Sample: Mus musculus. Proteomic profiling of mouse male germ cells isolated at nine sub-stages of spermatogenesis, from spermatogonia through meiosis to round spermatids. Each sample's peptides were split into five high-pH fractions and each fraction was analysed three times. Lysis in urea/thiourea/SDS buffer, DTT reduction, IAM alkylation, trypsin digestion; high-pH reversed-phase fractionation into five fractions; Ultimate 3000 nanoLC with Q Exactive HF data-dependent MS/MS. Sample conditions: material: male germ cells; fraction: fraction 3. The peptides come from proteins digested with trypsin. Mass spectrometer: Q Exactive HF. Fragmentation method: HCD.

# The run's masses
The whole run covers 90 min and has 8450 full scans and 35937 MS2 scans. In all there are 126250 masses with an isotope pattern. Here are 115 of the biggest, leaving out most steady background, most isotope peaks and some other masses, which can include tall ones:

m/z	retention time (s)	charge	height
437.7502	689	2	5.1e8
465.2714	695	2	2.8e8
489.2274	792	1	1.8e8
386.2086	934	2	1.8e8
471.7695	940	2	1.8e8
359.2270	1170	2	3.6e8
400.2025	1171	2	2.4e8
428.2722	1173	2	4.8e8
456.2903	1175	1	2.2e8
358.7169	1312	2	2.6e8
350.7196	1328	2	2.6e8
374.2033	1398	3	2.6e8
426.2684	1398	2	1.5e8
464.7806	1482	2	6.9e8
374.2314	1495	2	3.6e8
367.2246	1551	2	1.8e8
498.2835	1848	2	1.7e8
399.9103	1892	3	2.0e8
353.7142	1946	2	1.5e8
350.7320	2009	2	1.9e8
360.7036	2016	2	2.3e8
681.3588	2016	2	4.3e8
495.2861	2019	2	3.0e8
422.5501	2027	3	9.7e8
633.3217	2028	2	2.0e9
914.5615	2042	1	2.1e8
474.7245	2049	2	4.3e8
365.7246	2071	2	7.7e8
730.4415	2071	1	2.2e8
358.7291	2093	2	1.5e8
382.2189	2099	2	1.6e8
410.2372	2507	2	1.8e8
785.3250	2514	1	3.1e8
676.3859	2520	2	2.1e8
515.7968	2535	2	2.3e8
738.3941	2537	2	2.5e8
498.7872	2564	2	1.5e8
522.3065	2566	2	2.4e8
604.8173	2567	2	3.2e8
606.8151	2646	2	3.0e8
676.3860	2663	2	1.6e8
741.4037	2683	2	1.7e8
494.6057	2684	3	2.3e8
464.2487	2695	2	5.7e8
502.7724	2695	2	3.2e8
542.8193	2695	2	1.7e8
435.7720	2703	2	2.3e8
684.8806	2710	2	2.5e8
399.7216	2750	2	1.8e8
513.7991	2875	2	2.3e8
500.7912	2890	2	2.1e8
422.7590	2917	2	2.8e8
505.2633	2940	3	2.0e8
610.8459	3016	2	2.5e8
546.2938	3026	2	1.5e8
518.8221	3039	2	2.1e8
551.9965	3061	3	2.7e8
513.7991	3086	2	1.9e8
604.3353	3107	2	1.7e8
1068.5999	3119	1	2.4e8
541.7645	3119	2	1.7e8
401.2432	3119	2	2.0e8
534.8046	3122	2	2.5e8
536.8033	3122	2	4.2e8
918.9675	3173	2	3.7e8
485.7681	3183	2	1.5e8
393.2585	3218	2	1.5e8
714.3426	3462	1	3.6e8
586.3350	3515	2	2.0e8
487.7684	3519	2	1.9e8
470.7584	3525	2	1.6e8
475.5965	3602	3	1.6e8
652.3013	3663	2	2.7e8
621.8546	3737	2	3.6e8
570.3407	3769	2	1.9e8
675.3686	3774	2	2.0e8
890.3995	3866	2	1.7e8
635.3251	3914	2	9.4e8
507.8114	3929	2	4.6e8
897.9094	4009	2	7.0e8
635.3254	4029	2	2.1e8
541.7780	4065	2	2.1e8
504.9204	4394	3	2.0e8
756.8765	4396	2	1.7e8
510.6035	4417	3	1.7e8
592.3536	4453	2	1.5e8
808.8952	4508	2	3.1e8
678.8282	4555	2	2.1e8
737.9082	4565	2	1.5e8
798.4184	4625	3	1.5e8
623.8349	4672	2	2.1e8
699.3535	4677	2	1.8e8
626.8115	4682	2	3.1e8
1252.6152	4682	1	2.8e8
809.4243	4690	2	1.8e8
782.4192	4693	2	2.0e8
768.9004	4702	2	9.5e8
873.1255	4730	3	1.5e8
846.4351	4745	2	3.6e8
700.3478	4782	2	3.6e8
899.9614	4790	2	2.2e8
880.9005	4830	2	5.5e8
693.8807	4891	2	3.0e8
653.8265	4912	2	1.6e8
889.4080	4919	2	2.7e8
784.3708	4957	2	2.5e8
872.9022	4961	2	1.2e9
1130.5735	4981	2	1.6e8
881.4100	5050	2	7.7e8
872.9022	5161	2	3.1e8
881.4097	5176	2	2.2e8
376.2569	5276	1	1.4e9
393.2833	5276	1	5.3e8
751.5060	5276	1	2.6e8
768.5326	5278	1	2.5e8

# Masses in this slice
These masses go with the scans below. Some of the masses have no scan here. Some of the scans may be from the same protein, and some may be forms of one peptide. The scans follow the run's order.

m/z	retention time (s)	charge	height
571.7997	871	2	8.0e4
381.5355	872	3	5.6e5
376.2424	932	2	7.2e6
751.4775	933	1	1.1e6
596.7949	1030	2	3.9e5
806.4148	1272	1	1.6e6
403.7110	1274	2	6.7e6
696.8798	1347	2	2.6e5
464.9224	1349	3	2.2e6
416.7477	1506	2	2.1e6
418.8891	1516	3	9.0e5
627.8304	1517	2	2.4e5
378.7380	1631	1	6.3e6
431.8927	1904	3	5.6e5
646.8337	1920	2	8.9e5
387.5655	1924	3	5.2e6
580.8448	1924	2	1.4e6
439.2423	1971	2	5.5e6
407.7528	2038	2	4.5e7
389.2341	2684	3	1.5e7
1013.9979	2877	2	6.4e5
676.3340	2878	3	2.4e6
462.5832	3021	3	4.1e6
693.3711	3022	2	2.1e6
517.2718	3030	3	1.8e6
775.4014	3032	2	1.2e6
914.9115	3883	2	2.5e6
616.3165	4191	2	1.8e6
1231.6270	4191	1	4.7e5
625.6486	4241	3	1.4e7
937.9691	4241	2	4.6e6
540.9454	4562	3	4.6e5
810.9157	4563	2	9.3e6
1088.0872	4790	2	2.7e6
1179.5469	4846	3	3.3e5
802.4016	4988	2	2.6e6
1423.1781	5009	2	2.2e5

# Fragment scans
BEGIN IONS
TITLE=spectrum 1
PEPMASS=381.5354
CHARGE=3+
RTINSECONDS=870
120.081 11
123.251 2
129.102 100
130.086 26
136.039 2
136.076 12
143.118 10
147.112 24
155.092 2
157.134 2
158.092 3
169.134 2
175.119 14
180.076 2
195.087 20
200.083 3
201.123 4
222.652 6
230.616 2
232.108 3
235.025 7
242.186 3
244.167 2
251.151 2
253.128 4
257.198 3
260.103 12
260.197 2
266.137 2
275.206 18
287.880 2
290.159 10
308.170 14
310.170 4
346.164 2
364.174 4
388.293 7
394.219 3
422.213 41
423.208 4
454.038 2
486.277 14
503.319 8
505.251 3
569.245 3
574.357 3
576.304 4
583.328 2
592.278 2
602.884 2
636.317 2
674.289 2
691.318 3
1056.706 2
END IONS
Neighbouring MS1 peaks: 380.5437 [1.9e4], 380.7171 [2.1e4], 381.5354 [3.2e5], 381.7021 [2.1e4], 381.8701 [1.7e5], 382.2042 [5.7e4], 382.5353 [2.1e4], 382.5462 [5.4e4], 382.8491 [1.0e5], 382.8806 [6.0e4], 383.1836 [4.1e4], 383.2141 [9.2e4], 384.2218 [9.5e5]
Peak labels: y1 (147.112), y2 (275.206), y3 (388.293), y4 (503.319), y5 (574.357), b2 (195.087), b3 (308.170), b4 (422.213), b5 (569.245), y1-H2O (129.102), y1-NH3 (130.086), y2-H2O (257.198), b3-H2O (290.159), b5-CH4SO (505.251), a4 (394.219)
Shortlist:
1) HGINM(ox)ADIKK (confidence 0.99)

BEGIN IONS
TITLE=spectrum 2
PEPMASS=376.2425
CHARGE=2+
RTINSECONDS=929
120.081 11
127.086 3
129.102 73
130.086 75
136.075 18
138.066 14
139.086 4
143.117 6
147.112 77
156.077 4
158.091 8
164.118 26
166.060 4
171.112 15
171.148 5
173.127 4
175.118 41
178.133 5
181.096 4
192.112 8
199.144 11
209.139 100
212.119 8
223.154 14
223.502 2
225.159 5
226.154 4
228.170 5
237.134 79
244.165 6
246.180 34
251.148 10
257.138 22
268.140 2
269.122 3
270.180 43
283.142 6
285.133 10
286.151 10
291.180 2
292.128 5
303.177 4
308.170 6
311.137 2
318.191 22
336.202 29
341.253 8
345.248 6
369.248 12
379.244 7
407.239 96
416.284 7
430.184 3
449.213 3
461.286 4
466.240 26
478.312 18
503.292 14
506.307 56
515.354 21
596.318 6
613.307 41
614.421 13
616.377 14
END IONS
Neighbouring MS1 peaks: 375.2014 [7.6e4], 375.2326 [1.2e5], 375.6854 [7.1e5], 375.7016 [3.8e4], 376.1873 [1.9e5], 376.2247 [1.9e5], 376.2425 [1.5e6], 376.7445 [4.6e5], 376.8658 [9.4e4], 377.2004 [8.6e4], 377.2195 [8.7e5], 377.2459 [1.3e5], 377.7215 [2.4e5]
Peak labels: y1 (147.112), y2 (246.180), y3 (345.248), y4 (416.284), y5 (515.354), y6 (614.421), b2 (237.134), b3 (336.202), b4 (407.239), b5 (506.307), y1-H2O (129.102), y1-NH3 (130.086), y2-H2O (228.170), b3-H2O (318.191), a2 (209.139), a4 (379.244), a5 (478.312), int(VA-CO) (143.117), int(VA) (171.112), int(VV-CO) (171.148), int(VV) (199.144), int(VVA) (270.180), int(VVAV) (369.248)
Shortlist:
1) HVVAVVK (confidence 0.99)

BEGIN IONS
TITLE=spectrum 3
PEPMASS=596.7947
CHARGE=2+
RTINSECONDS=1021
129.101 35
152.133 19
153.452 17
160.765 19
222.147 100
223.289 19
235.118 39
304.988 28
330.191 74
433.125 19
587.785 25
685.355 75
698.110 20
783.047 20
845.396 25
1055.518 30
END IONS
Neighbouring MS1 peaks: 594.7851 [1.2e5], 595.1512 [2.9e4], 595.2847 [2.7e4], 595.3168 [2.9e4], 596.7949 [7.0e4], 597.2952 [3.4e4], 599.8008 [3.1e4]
Peak labels: y7 (685.355), y8 (845.396), y10 (1055.518), b2 (235.118), b3-H2O (330.191), prec-H2O++ (587.785)
Shortlist:
1) HPLC(cam)PGTSPAR (confidence 0.90)

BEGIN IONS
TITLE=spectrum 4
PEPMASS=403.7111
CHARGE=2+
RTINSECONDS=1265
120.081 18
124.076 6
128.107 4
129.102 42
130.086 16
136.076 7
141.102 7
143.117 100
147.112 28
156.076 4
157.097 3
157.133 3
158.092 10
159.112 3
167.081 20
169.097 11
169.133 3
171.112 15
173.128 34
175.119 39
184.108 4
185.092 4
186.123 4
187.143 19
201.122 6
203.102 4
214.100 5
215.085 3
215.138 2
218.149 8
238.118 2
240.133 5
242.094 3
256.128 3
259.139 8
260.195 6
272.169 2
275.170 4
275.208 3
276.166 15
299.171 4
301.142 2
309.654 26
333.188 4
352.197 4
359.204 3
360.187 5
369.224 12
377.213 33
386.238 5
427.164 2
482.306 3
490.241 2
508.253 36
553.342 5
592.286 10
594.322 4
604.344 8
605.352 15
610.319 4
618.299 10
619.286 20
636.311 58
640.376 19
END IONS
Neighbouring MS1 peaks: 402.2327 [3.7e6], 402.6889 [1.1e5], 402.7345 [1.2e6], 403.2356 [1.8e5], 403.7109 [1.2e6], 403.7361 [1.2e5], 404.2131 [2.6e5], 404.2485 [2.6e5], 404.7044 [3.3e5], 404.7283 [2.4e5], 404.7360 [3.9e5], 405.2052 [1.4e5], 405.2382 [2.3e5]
Peak labels: y1 (175.119), y2 (276.166), y3 (377.213), y4 (508.253), y5 (636.311), b2 (171.112), b3 (299.171), y1-NH3 (158.092), y2-NH3 (259.139), y3-H2O (359.204), y3-NH3 (360.187), y4-H2O (490.241), y5-H2O (618.299), y5-NH3 (619.286), y5-H2O++ (309.654), a2 (143.117), int(TT-H2O) (185.092), int(TT) (203.102)
Shortlist:
1) GIQMTTR (confidence 0.99)

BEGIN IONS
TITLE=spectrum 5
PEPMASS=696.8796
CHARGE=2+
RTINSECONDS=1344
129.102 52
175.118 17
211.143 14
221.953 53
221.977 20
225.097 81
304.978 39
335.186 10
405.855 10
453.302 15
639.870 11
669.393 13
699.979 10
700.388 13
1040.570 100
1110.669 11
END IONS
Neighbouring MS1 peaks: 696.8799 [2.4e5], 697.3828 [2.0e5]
Peak labels: y1 (175.118), y6 (700.388), y10 (1040.570), b2 (225.097), b3-H2O (335.186), int(PI) (211.143)
Shortlist:
1) HSKPGSVPIVSER (confidence 0.90)

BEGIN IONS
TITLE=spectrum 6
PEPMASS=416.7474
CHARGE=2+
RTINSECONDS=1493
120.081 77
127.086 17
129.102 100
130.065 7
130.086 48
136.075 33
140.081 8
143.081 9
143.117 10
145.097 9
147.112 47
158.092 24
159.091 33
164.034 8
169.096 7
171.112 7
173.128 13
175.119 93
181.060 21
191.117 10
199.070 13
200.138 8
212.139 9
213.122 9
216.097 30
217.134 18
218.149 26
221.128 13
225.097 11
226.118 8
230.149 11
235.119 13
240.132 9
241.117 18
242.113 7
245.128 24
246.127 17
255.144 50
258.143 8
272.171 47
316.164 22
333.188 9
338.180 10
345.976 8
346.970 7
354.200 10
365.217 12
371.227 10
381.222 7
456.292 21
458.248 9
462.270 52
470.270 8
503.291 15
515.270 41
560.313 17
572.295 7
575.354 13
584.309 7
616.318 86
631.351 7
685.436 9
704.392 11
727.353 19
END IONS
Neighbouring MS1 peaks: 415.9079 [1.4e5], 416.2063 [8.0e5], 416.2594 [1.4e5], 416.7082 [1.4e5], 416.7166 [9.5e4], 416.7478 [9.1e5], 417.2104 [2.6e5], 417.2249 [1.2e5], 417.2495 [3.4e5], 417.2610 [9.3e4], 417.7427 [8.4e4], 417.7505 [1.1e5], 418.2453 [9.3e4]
Peak labels: y1 (147.112), y2 (218.149), y3 (365.217), y4 (462.270), y5 (575.354), y6 (704.392), b2 (258.143), b3 (371.227), y1-H2O (129.102), y1-NH3 (130.086), y2-H2O (200.138), b2-H2O (240.132), b2-NH3 (241.117), b3-NH3 (354.200), a2 (230.149), int(PFA) (316.164), imm(F) (120.081)
Shortlist:
1) KEIPFAK (confidence 0.99)

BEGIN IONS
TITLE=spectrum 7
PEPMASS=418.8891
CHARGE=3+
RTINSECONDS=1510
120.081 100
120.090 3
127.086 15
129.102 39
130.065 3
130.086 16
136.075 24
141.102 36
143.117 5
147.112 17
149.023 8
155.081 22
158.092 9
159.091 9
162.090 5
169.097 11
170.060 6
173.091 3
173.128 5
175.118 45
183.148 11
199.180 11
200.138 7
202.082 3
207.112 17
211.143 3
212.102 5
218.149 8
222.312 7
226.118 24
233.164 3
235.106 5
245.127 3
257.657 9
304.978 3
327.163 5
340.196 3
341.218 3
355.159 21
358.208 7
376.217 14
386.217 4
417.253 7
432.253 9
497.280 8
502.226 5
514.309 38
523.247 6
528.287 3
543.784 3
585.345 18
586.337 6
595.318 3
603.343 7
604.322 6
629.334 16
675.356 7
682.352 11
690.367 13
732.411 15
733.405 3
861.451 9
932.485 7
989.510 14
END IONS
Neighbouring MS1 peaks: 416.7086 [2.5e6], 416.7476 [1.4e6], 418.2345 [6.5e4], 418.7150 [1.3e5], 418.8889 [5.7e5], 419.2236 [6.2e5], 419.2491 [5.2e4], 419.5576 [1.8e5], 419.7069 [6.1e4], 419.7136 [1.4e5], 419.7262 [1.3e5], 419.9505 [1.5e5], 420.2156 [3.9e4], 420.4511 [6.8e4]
Peak labels: y1 (175.118), y3 (417.253), y4 (514.309), y4++ (257.657), y5 (585.345), y6 (732.411), y7 (861.451), y8 (932.485), y9 (989.510), y10++ (543.784), b2 (169.097), b6 (523.247), y1-NH3 (158.092), y4-NH3 (497.280), a2 (141.102), int(PG-CO) (127.086), int(PG) (155.081), int(PN) (212.102), int(APG) (226.118), int(PNK) (340.196), int(PGAE) (355.159), int(PGAEF) (502.226), imm(F) (120.081)
Shortlist:
1) PAPGAEFAPNKR (confidence 0.99)

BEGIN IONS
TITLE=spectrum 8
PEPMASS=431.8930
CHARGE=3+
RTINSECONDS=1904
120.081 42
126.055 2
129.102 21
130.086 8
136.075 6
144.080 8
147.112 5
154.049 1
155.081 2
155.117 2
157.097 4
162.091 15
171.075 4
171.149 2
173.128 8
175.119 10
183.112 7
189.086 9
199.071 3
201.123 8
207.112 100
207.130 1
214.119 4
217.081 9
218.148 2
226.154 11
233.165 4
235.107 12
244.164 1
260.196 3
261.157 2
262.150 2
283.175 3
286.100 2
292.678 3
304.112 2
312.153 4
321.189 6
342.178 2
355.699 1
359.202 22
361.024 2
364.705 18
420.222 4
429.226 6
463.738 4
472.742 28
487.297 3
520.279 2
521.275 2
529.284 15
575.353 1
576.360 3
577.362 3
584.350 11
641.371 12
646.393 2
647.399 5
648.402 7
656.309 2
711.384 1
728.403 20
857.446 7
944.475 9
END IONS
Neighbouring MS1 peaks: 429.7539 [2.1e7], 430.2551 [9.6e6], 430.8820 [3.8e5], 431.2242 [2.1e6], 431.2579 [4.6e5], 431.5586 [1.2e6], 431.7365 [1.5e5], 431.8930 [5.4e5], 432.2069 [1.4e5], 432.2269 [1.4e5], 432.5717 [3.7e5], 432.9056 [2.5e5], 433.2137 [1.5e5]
Peak labels: y1 (175.119), y2 (262.150), y3 (359.202), y4 (487.297), y5 (584.350), y5++ (292.678), y6 (641.371), y6++ (321.189), y7 (728.403), y7++ (364.705), y8 (857.446), y8++ (429.226), y9 (944.475), y9++ (472.742), y10++ (529.284), b2 (235.107), y3-NH3 (342.178), y7-H2O++ (355.699), y8-H2O++ (420.222), y9-H2O++ (463.738), y10-H2O++ (520.279), a2 (207.112), int(GP) (155.081), int(LS-CO) (173.128), int(LS-H2O) (183.112), int(SE-CO) (189.086), int(SE-H2O) (199.071), int(LS) (201.123), int(SE) (217.081), int(PK) (226.154), int(FL-CO) (233.165), int(FL) (261.157), int(GPK) (283.175), int(SES-H2O) (286.100), int(SES) (304.112), imm(F) (120.081)
Shortlist:
1) SFLSESGPKPSR selected as M+2 (confidence 0.99)

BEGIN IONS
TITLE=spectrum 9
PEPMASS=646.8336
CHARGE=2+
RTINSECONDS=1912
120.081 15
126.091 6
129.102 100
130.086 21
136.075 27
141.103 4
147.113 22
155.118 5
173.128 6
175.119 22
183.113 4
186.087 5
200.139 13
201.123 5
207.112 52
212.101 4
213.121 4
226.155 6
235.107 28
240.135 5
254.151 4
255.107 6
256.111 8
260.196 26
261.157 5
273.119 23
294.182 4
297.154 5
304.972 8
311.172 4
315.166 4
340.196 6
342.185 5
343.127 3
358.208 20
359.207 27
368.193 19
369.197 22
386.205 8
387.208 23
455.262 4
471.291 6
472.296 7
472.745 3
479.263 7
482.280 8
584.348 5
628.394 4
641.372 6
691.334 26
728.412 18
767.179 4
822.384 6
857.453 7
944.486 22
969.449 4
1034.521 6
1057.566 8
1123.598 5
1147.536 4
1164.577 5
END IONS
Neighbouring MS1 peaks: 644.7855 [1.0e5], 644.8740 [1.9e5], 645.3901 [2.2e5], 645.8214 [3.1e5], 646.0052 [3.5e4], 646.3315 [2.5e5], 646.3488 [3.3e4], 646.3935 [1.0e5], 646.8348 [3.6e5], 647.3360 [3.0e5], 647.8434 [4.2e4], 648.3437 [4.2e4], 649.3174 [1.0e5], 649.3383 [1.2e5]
Peak labels: y1 (175.119), y3 (359.207), y5 (584.348), y6 (641.372), y7 (728.412), y8 (857.453), y9 (944.486), y9++ (472.745), y10 (1057.566), b2 (235.107), a2 (207.112), imm(F) (120.081)
Shortlist:
1) SFLSESGPKPSR selected as M+1 (confidence 0.99)

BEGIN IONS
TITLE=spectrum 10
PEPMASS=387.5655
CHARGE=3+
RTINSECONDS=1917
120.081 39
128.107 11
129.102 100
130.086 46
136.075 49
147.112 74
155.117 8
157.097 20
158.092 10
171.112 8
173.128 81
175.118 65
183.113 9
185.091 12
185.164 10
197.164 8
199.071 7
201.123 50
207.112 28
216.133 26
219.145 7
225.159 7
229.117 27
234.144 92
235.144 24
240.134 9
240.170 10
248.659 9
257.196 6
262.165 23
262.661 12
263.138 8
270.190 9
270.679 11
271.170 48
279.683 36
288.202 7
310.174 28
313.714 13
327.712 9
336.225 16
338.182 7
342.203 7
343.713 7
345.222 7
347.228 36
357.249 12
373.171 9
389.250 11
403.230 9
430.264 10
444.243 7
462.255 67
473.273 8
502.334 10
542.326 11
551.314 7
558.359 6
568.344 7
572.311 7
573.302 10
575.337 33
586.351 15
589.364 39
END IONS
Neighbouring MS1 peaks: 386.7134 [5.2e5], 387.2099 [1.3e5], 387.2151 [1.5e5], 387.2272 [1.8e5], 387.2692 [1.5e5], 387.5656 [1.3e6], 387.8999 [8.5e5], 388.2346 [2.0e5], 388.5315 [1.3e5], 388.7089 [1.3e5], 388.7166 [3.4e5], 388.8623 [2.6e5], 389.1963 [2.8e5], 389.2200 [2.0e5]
Peak labels: y1 (147.112), y2 (234.144), y3 (347.228), y4 (462.255), y5 (575.337), b2 (257.196), b2++ (129.102), b4 (473.273), b5 (586.351), y1-NH3 (130.086), y2-H2O (216.133), y4-H2O (444.243), b2-NH3 (240.170), b5-H2O (568.344), a5 (558.359), int(ILD) (342.203), y2 isotope (235.144)
Shortlist:
1) KKESILDLSK (confidence 0.99)

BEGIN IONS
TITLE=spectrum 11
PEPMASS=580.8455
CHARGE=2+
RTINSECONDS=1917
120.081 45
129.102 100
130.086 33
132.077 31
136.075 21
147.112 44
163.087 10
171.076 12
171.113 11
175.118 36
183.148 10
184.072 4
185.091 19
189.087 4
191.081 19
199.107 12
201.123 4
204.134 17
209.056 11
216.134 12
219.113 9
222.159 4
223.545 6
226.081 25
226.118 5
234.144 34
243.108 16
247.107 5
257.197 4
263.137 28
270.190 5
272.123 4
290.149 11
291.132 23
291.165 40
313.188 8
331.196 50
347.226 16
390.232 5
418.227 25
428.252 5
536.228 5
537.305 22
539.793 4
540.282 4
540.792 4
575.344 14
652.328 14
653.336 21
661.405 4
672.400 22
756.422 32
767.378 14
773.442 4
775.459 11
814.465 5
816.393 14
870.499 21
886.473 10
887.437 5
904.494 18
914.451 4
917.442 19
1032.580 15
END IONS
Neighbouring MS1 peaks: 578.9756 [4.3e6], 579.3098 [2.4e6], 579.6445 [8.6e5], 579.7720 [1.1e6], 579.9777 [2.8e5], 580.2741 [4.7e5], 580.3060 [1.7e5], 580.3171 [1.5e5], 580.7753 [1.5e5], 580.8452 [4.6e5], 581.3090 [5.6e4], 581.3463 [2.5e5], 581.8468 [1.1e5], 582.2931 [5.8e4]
The same neutral mass as scan 10, at another charge and at about the same time. The peaks in common include that scan's b2, y1, y2, y3 and y5.
Peak labels: y1 (147.112), y2 (234.144), y3 (347.226), y5 (575.344), y7 (775.459), y8 (904.494), y9 (1032.580), b2 (257.197), b7 (814.465), y1-H2O (129.102), y1-NH3 (130.086), y2-H2O (216.134)
Shortlist:
1) KKESILDLSK (confidence 0.99)

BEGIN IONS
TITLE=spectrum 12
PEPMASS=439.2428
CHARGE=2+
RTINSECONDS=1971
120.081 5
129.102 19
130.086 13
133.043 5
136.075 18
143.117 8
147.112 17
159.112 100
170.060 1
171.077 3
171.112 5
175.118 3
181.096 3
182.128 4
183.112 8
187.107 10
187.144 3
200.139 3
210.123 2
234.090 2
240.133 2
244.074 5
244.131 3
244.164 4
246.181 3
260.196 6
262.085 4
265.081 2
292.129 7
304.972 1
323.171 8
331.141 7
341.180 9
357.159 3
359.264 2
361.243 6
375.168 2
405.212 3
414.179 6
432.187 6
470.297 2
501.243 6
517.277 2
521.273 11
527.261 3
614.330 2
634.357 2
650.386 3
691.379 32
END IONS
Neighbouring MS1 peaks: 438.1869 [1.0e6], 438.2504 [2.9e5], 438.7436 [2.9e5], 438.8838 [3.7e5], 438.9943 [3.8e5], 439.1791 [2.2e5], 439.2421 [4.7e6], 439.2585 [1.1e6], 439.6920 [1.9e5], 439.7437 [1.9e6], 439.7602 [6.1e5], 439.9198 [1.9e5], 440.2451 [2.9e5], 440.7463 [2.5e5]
Peak labels: y1 (147.112), y2 (260.196), y3 (361.243), y4 (521.273), y5 (634.357), y6 (691.379), b2 (187.107), b3 (244.131), y1-H2O (129.102), y1-NH3 (130.086), a2 (159.112), int(GI-CO) (143.117), int(GI) (171.112), int(C(cam)T-CO) (234.090), int(C(cam)T-H2O) (244.074), int(C(cam)T) (262.085), int(GIC(cam)) (331.141), int(IC(cam)T-H2O) (357.159), int(IC(cam)T) (375.168), int(GIC(cam)T) (432.187), imm(C(cam)) (133.043)
Shortlist:
1) SVGIC(cam)TIK (confidence 0.99)

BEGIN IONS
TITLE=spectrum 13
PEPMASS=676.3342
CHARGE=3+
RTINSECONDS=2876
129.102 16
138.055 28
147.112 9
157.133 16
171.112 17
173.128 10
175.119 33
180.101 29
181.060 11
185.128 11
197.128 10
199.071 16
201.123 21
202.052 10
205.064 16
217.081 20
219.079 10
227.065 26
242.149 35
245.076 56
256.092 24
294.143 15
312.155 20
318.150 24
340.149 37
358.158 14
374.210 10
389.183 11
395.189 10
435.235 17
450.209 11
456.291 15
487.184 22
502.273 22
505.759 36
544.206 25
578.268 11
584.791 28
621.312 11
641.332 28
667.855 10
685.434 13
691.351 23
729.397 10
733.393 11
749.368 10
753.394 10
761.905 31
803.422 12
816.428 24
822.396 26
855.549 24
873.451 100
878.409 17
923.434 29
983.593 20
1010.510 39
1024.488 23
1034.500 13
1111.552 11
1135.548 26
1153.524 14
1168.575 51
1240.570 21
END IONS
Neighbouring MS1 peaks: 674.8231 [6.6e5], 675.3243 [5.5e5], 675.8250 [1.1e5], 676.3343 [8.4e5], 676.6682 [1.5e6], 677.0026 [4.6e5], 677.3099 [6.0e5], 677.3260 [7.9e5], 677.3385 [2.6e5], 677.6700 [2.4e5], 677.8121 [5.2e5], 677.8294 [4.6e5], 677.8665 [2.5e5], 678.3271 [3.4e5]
Peak labels: y1 (175.119), y3 (374.210), y4 (502.273), y6 (729.397), y7 (816.428), y8 (873.451), y9 (1010.510), y9++ (505.759), y10 (1111.552), y11 (1168.575), y11++ (584.791), y12++ (641.332), y14++ (733.393), y15++ (761.905), b2 (245.076), b3 (358.158), y13-H2O++ (667.855), y15-NH3++ (753.394), b2-H2O (227.065), b3-H2O (340.149), b4-H2O (487.184), b5-H2O (544.206), a2 (217.081), int(LA-CO) (157.133), int(GL) (171.112), int(LA) (185.128), int(M(ox)G) (205.064), int(IQ) (242.149), int(M(ox)GLA) (389.183)
Shortlist:
1) EDLM(ox)GLAIGTHGSNIQQAR (confidence 0.99)

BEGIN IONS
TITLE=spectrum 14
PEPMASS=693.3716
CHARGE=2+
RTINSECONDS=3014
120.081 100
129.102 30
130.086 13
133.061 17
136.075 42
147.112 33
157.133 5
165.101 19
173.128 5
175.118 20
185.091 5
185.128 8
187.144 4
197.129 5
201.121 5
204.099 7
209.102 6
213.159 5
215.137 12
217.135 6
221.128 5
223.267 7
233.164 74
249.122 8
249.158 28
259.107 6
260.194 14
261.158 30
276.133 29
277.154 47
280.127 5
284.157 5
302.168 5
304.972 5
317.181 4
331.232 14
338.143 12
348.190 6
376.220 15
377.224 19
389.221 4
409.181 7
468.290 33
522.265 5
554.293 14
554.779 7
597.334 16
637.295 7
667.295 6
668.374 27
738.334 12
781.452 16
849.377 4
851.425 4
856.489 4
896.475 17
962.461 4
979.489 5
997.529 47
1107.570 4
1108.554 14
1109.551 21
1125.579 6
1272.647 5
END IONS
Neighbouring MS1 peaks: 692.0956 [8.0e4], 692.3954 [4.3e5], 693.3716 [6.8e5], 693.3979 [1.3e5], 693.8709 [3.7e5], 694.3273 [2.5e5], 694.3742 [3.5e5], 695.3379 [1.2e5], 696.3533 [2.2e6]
Peak labels: y1 (147.112), y2 (260.194), y3 (331.232), y4 (468.290), y5 (597.334), y6 (668.374), y7 (781.452), y8 (896.475), y9 (997.529), y10 (1125.579), y11 (1272.647), b2 (261.158), b3 (389.221), y1-H2O (129.102), y1-NH3 (130.086), y10-H2O (1107.570), y10-H2O++ (554.293), b10-H2O (1108.554), b10-H2O++ (554.779), a2 (233.164), int(IA-CO) (157.133), int(IA) (185.128), int(HA) (209.102), int(FQ) (276.133), int(AEH) (338.143), int(AEHA) (409.181), imm(F) (120.081)
Shortlist:
1) IFQTDIAEHALK (confidence 0.99)

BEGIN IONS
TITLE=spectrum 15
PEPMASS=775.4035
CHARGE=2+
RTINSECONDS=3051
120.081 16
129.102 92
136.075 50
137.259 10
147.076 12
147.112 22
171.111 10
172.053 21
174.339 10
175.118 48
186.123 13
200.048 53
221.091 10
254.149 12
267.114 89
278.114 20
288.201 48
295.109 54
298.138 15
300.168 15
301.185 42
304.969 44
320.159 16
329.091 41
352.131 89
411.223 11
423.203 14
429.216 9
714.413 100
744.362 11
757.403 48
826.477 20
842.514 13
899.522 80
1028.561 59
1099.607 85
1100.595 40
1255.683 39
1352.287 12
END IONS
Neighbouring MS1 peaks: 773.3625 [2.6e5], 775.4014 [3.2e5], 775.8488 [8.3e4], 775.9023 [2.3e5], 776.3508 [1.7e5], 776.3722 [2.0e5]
Peak labels: y1 (175.118), y2 (288.201), y6 (714.413), y7 (842.514), y8 (899.522), y9 (1028.561), y10 (1099.607), y12 (1255.683), b2 (295.109), b3 (352.131), a2 (267.114), int(VA) (171.111), int(GK) (186.123), int(YG) (221.091), int(YGV) (320.159), imm(Y) (136.075)
Shortlist:
1) MYGVAEGKPLSELR (confidence 0.99)

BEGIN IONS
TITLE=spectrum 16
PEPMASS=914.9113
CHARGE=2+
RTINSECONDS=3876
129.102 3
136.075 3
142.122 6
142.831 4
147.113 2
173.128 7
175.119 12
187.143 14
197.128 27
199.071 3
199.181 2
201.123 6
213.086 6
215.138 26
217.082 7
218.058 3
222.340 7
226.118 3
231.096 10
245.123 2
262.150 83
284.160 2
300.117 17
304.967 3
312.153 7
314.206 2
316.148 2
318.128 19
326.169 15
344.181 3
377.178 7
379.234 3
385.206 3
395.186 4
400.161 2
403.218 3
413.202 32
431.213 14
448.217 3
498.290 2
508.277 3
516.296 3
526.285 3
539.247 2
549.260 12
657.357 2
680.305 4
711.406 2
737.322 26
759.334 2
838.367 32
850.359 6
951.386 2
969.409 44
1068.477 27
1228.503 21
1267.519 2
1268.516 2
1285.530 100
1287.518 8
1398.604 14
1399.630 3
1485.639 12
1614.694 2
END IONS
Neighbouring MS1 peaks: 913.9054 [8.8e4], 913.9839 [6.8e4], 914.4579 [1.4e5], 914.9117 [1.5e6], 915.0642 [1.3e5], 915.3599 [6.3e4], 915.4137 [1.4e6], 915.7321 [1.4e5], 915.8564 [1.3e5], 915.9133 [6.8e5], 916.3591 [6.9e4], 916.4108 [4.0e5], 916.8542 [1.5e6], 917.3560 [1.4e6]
Peak labels: y1 (175.119), y2 (262.150), y3 (377.178), y4 (448.217), y5 (549.260), y6 (680.305), y7 (737.322), y8 (838.367), y9 (969.409), y10 (1068.477), y11 (1228.503), y12 (1285.530), y13 (1398.604), y14 (1485.639), y15 (1614.694), b2 (215.138), b3 (344.181), b4 (431.213), y2-NH3 (245.123), y9-H2O (951.386), y12-H2O (1267.519), y12-NH3 (1268.516), b2-H2O (197.128), b3-H2O (326.169), b4-H2O (413.202), b5-H2O (526.285), a2 (187.143), a4 (403.218), int(SI-CO) (173.128), int(ES-H2O) (199.071), int(SI) (201.123), int(TE-H2O) (213.086), int(ES) (217.082), int(GC(cam)) (218.058), int(TE) (231.096), int(TES-H2O) (300.117), int(TES) (318.128)
Shortlist:
1) ITESIGC(cam)VMTGMTADSR (confidence 0.99)

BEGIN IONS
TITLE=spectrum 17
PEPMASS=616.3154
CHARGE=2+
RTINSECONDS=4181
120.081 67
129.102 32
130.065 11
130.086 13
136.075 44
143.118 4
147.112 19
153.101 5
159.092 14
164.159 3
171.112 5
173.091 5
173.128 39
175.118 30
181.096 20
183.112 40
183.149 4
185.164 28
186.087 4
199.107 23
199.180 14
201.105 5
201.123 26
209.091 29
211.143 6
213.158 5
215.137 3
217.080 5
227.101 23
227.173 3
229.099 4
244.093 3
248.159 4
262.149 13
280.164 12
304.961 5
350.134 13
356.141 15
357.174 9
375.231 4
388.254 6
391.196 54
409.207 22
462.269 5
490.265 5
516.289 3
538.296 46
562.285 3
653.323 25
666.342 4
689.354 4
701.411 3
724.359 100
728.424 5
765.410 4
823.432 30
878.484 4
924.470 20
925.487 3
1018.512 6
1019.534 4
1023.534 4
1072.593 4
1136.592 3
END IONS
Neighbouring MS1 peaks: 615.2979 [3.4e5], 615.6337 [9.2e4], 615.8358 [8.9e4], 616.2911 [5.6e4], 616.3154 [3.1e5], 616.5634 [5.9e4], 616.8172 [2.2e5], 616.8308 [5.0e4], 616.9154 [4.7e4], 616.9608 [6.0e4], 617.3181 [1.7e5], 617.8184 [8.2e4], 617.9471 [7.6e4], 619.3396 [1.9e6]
Peak labels: y1 (175.118), y2 (262.149), y3 (375.231), y4 (538.296), y5 (653.323), y6 (724.359), y7 (823.432), y8 (924.470), y9 (1023.534), b2 (209.091), b4 (409.207), b4-H2O (391.196), b5-H2O (490.265), b6-NH3 (562.285), a2 (181.096), a3 (280.164), int(VA-CO) (143.118), int(VA) (171.112), int(VT-CO) (173.128), int(VT-H2O) (183.112), int(VT) (201.123), int(ADY) (350.134), imm(Y) (136.075)
Shortlist:
1) (pyro)-QPVTVADYISR (confidence 0.99)

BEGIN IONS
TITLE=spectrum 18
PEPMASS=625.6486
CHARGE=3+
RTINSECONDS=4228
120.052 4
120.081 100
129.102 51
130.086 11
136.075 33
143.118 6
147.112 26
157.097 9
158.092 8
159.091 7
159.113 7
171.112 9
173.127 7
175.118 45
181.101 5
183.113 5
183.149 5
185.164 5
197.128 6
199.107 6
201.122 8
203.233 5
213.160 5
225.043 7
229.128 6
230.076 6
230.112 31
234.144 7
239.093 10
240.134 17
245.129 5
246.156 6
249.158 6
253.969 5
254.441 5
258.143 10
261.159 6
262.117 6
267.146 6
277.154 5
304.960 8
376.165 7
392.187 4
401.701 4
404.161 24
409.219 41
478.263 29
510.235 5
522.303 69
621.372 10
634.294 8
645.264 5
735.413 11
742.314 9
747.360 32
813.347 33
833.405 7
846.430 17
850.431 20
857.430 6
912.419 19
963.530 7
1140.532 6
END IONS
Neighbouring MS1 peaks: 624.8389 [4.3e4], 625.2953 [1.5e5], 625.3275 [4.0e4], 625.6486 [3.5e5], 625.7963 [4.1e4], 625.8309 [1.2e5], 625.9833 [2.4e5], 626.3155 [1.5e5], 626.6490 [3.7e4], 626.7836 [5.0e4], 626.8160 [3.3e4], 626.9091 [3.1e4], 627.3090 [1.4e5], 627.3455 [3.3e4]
Peak labels: y1 (175.118), y2 (246.156), y3 (409.219), y4 (522.303), y5 (621.372), y6 (735.413), y7 (850.431), y8 (963.530), b2 (262.117), b6 (742.314), b7 (813.347), b8 (912.419), b10 (1140.532), y1-NH3 (158.092), y2-NH3 (229.128), y3-NH3 (392.187), y7-NH3 (833.405), int(AV-CO) (143.118), int(AV) (171.112), int(VL-CO) (185.164), int(VL) (213.160), int(DN) (230.076), int(LY-CO) (249.158), int(LY) (277.154), imm(F) (120.081), imm(Y) (136.075)
Shortlist:
1) FNVDHEAVLDNVLYAR (confidence 0.99)

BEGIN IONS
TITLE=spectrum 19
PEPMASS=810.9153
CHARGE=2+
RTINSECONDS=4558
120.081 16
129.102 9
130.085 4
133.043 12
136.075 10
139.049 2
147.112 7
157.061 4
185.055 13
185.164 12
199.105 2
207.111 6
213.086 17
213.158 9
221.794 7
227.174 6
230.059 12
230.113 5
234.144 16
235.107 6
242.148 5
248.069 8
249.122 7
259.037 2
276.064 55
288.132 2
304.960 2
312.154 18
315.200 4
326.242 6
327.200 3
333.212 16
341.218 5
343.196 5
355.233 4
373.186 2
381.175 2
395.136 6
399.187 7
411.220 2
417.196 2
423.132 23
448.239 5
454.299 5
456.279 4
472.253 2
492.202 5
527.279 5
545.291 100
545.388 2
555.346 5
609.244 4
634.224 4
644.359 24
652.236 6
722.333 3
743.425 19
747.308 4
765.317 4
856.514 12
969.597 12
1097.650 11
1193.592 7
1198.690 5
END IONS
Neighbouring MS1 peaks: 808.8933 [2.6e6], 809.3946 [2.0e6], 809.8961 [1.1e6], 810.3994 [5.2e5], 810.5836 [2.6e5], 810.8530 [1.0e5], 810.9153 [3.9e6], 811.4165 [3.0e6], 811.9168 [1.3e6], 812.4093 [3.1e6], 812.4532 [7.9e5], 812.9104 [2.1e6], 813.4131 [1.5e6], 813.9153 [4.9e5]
Peak labels: y1 (147.112), y2 (234.144), y3 (333.212), y4 (448.239), y5 (545.291), y6 (644.359), y7 (743.425), y8 (856.514), y9 (969.597), y11 (1097.650), y12 (1198.690), b2 (276.064), b3 (423.132), b6 (652.236), b7 (765.317), y1-H2O (129.102), y1-NH3 (130.085), y3-H2O (315.200), y5-H2O (527.279), b6-H2O (634.224), b7-H2O (747.308), a1 (133.043), a2 (248.069), a3 (395.136), int(IV-CO) (185.164), int(PD) (213.086), int(IV) (213.158), int(LI) (227.174), int(TGA) (230.113), int(GAL) (242.148), int(FT) (249.122), int(VPD) (312.154), int(LIV) (326.242), int(TGAL) (343.196), int(GALI) (355.233), int(PDVS) (399.187), int(VVPD) (411.220), imm(F) (120.081)
Shortlist:
1) C(cam)DFTGALIVVPDVSK (confidence 0.99)

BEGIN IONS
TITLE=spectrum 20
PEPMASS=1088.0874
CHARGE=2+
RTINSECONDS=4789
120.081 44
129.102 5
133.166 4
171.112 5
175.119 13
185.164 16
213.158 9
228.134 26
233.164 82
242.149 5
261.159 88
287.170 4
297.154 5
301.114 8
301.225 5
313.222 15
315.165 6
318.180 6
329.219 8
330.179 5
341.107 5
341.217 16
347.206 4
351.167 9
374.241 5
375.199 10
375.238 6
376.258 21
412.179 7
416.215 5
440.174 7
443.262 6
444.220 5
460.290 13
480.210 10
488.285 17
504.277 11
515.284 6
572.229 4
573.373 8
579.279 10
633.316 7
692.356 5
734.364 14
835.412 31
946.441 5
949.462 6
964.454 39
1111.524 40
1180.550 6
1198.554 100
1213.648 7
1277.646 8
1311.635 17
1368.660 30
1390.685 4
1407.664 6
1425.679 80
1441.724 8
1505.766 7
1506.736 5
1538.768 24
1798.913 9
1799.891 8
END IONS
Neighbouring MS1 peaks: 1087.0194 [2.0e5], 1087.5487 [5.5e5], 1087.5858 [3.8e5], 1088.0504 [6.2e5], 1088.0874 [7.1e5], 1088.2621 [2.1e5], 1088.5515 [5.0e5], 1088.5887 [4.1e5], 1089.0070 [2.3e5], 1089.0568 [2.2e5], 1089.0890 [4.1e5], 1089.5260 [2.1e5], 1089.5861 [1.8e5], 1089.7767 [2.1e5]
Peak labels: no assignments
Shortlist: no peptide assigned

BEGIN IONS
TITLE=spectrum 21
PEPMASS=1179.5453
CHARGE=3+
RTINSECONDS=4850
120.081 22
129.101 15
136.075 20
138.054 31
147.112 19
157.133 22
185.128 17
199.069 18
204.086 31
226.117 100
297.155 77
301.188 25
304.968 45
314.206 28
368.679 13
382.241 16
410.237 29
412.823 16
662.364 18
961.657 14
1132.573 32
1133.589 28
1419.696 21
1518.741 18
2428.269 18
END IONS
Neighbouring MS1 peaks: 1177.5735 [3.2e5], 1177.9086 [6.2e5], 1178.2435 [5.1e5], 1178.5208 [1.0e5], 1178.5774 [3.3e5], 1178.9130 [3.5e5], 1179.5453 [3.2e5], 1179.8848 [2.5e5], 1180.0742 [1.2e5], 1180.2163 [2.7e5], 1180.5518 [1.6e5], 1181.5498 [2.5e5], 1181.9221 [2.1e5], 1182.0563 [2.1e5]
Peak labels: no assignments
Shortlist: no peptide assigned

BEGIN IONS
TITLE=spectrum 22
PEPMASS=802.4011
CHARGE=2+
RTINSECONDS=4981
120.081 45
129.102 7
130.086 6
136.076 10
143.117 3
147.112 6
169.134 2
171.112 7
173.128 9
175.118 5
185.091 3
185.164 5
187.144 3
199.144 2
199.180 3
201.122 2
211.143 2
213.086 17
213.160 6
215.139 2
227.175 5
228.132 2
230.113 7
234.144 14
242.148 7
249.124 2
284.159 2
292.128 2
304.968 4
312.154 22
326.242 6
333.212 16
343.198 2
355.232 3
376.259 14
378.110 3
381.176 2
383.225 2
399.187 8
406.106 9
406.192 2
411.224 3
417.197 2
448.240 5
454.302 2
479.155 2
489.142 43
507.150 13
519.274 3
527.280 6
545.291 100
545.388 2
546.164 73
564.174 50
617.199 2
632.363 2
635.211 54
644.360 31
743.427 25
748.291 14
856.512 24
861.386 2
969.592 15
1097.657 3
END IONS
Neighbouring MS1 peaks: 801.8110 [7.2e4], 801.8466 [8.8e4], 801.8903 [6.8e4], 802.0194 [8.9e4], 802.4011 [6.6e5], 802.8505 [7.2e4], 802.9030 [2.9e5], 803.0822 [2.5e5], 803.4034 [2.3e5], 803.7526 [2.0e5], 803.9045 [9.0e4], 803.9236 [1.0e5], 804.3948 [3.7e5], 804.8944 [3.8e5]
Against scan 19, this peptide measures about 17.03 Da lighter. Recurring here: scan 19's y3, y4, y5, y6, y7, y8, y9 and y11. Moved by the same mass: that scan's b3 to 406.106, b6 to 635.211, b7 to 748.291.
Peak labels: y1 (147.112), y2 (234.144), y3 (333.212), y4 (448.240), y5 (545.291), y6 (644.360), y7 (743.427), y8 (856.512), y9 (969.592), y11 (1097.657), b3 (406.106), b4 (507.150), b5 (564.174), b6 (635.211), b7 (748.291), b8 (861.386), y1-H2O (129.102), y1-NH3 (130.086), y5-H2O (527.280), b4-H2O (489.142), b5-H2O (546.164), b6-H2O (617.199), a3 (378.110), a4 (479.155), int(PD-CO) (185.091), int(IV-CO) (185.164), int(VV) (199.144), int(LI-CO) (199.180), int(PD) (213.086), int(IV) (213.160), int(LI) (227.175), int(TGA) (230.113), int(GAL) (242.148), int(FT) (249.124), int(VPD) (312.154), int(LIV) (326.242), int(TGAL) (343.198), int(GALI) (355.232), int(PDVS) (399.187), int(VVPD) (411.224), imm(F) (120.081)
Shortlist:
1) C(pyrocam)DFTGALIVVPDVSK (confidence 0.70)

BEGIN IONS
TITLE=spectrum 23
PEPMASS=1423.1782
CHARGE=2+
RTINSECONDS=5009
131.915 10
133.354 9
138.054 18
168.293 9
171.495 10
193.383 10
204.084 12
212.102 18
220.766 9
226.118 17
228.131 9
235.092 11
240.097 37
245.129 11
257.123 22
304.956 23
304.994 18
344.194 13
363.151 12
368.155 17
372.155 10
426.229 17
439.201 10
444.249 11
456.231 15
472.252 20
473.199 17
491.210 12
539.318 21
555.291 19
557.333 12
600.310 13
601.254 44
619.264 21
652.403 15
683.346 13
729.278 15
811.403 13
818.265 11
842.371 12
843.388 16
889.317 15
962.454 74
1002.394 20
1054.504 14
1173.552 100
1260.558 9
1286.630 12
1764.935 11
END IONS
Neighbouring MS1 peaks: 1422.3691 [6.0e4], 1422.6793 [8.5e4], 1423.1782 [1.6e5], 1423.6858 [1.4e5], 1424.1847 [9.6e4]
Peak labels: y2 (235.092), y3 (363.151), y4 (491.210), y5 (619.264), y8 (962.454), y10 (1173.552), y11 (1286.630), b5 (444.249), b6 (557.333), y4-H2O (473.199), y5-H2O (601.254), b5-H2O (426.229), b6-H2O (539.318), b7-H2O (652.403), int(PN) (212.102), int(PQ) (226.118), int(PF) (245.129), int(QQ) (257.123), int(PFV) (344.194), int(PFVQ) (472.252), int(PNPFV) (555.291), int(PFVQQ) (600.310), int(PNPFVQ) (683.346)
Shortlist:
1) GTSVVLIC(cam)PQDGMEAIPNPFVQQQDT selected as M+1 (confidence 0.90)

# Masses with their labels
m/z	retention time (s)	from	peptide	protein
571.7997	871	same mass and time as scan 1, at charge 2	HGINM(ox)ADIKK	Dmc1
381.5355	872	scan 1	HGINM(ox)ADIKK	Dmc1
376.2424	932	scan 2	HVVAVVK	Dcaf13
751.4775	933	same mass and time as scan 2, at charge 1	HVVAVVK	Dcaf13
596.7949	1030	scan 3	HPLC(cam)PGTSPAR	Abtb2
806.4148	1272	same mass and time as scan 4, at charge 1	GIQMTTR	Dmc1
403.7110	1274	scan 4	GIQMTTR	Dmc1
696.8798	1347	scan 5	HSKPGSVPIVSER	Dcaf13
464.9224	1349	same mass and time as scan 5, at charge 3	HSKPGSVPIVSER	Dcaf13
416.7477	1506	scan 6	KEIPFAK	Mcm6
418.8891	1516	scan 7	PAPGAEFAPNKR	Nono
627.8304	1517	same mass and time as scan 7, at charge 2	PAPGAEFAPNKR	Nono
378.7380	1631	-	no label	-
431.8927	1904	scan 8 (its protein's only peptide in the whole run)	SFLSESGPKPSR selected as M+2	Senp7 (rests on one peptide)
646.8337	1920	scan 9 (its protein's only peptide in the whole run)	SFLSESGPKPSR selected as M+1	Senp7 (rests on one peptide)
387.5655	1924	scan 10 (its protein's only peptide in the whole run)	KKESILDLSK	Lsm7 (rests on one peptide)
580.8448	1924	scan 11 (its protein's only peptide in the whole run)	KKESILDLSK	Lsm7 (rests on one peptide)
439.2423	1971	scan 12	SVGIC(cam)TIK	Dmc1
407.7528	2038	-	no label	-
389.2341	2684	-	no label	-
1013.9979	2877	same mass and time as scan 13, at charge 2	EDLM(ox)GLAIGTHGSNIQQAR	Fxr1
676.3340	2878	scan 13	EDLM(ox)GLAIGTHGSNIQQAR	Fxr1
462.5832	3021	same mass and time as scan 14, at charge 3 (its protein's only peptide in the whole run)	IFQTDIAEHALK	Ndufaf5 (rests on one peptide)
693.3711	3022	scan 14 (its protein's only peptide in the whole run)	IFQTDIAEHALK	Ndufaf5 (rests on one peptide)
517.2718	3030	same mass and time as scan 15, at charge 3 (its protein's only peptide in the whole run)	MYGVAEGKPLSELR	Tigar (rests on one peptide)
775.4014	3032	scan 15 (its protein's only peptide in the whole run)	MYGVAEGKPLSELR	Tigar (rests on one peptide)
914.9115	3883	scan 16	ITESIGC(cam)VMTGMTADSR	Psma6
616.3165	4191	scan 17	(pyro)-QPVTVADYISR	Fxr1 (or a close relative)
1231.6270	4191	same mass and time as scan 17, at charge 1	(pyro)-QPVTVADYISR	Fxr1 (or a close relative)
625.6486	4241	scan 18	FNVDHEAVLDNVLYAR	Dmc1
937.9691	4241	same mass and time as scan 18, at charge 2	FNVDHEAVLDNVLYAR	Dmc1
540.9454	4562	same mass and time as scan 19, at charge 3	C(cam)DFTGALIVVPDVSK	Mcm6
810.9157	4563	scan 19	C(cam)DFTGALIVVPDVSK	Mcm6
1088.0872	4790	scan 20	no label	-
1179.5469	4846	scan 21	no label	-
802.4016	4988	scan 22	C(pyrocam)DFTGALIVVPDVSK (uncertain)	Mcm6, if the peptide is right
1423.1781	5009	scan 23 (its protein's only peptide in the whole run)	GTSVVLIC(cam)PQDGMEAIPNPFVQQQDT selected as M+1	Lsm7 (rests on one peptide)

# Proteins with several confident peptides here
- Scans 1, 4, 12 and 18: 4 peptides of Meiotic recombination protein DMC1/LIM15 homolog (Dmc1, Q61880). These scans cover residues 30-39, 42-56 and 177-192 of its 340 residues.
- Scans 2 and 5: 2 peptides of DDB1- and CUL4-associated factor 13 (Dcaf13, Q6PAC3). These scans cover residues 424-436 and 439-445 of its 445 residues.
- Scans 6 and 19: 2 peptides of DNA replication licensing factor MCM6 (Mcm6, P97311). These scans cover residues 102-108 and 242-256 of its 821 residues. Scan 22 may belong here too.
- Scans 10, 11 and 23: 2 peptides of U6 snRNA-associated Sm-like protein LSm7 (Lsm7, Q9CQQ8). These scans cover residues 8-17 and 78-103 of its 103 residues.
- Scans 13 and 17: 2 peptides of RNA-binding protein FXR1 (Fxr1, Q61584). These scans cover residues 227-245 and 589-599 of its 677 residues. 1 of the peptides could also come from a close relative.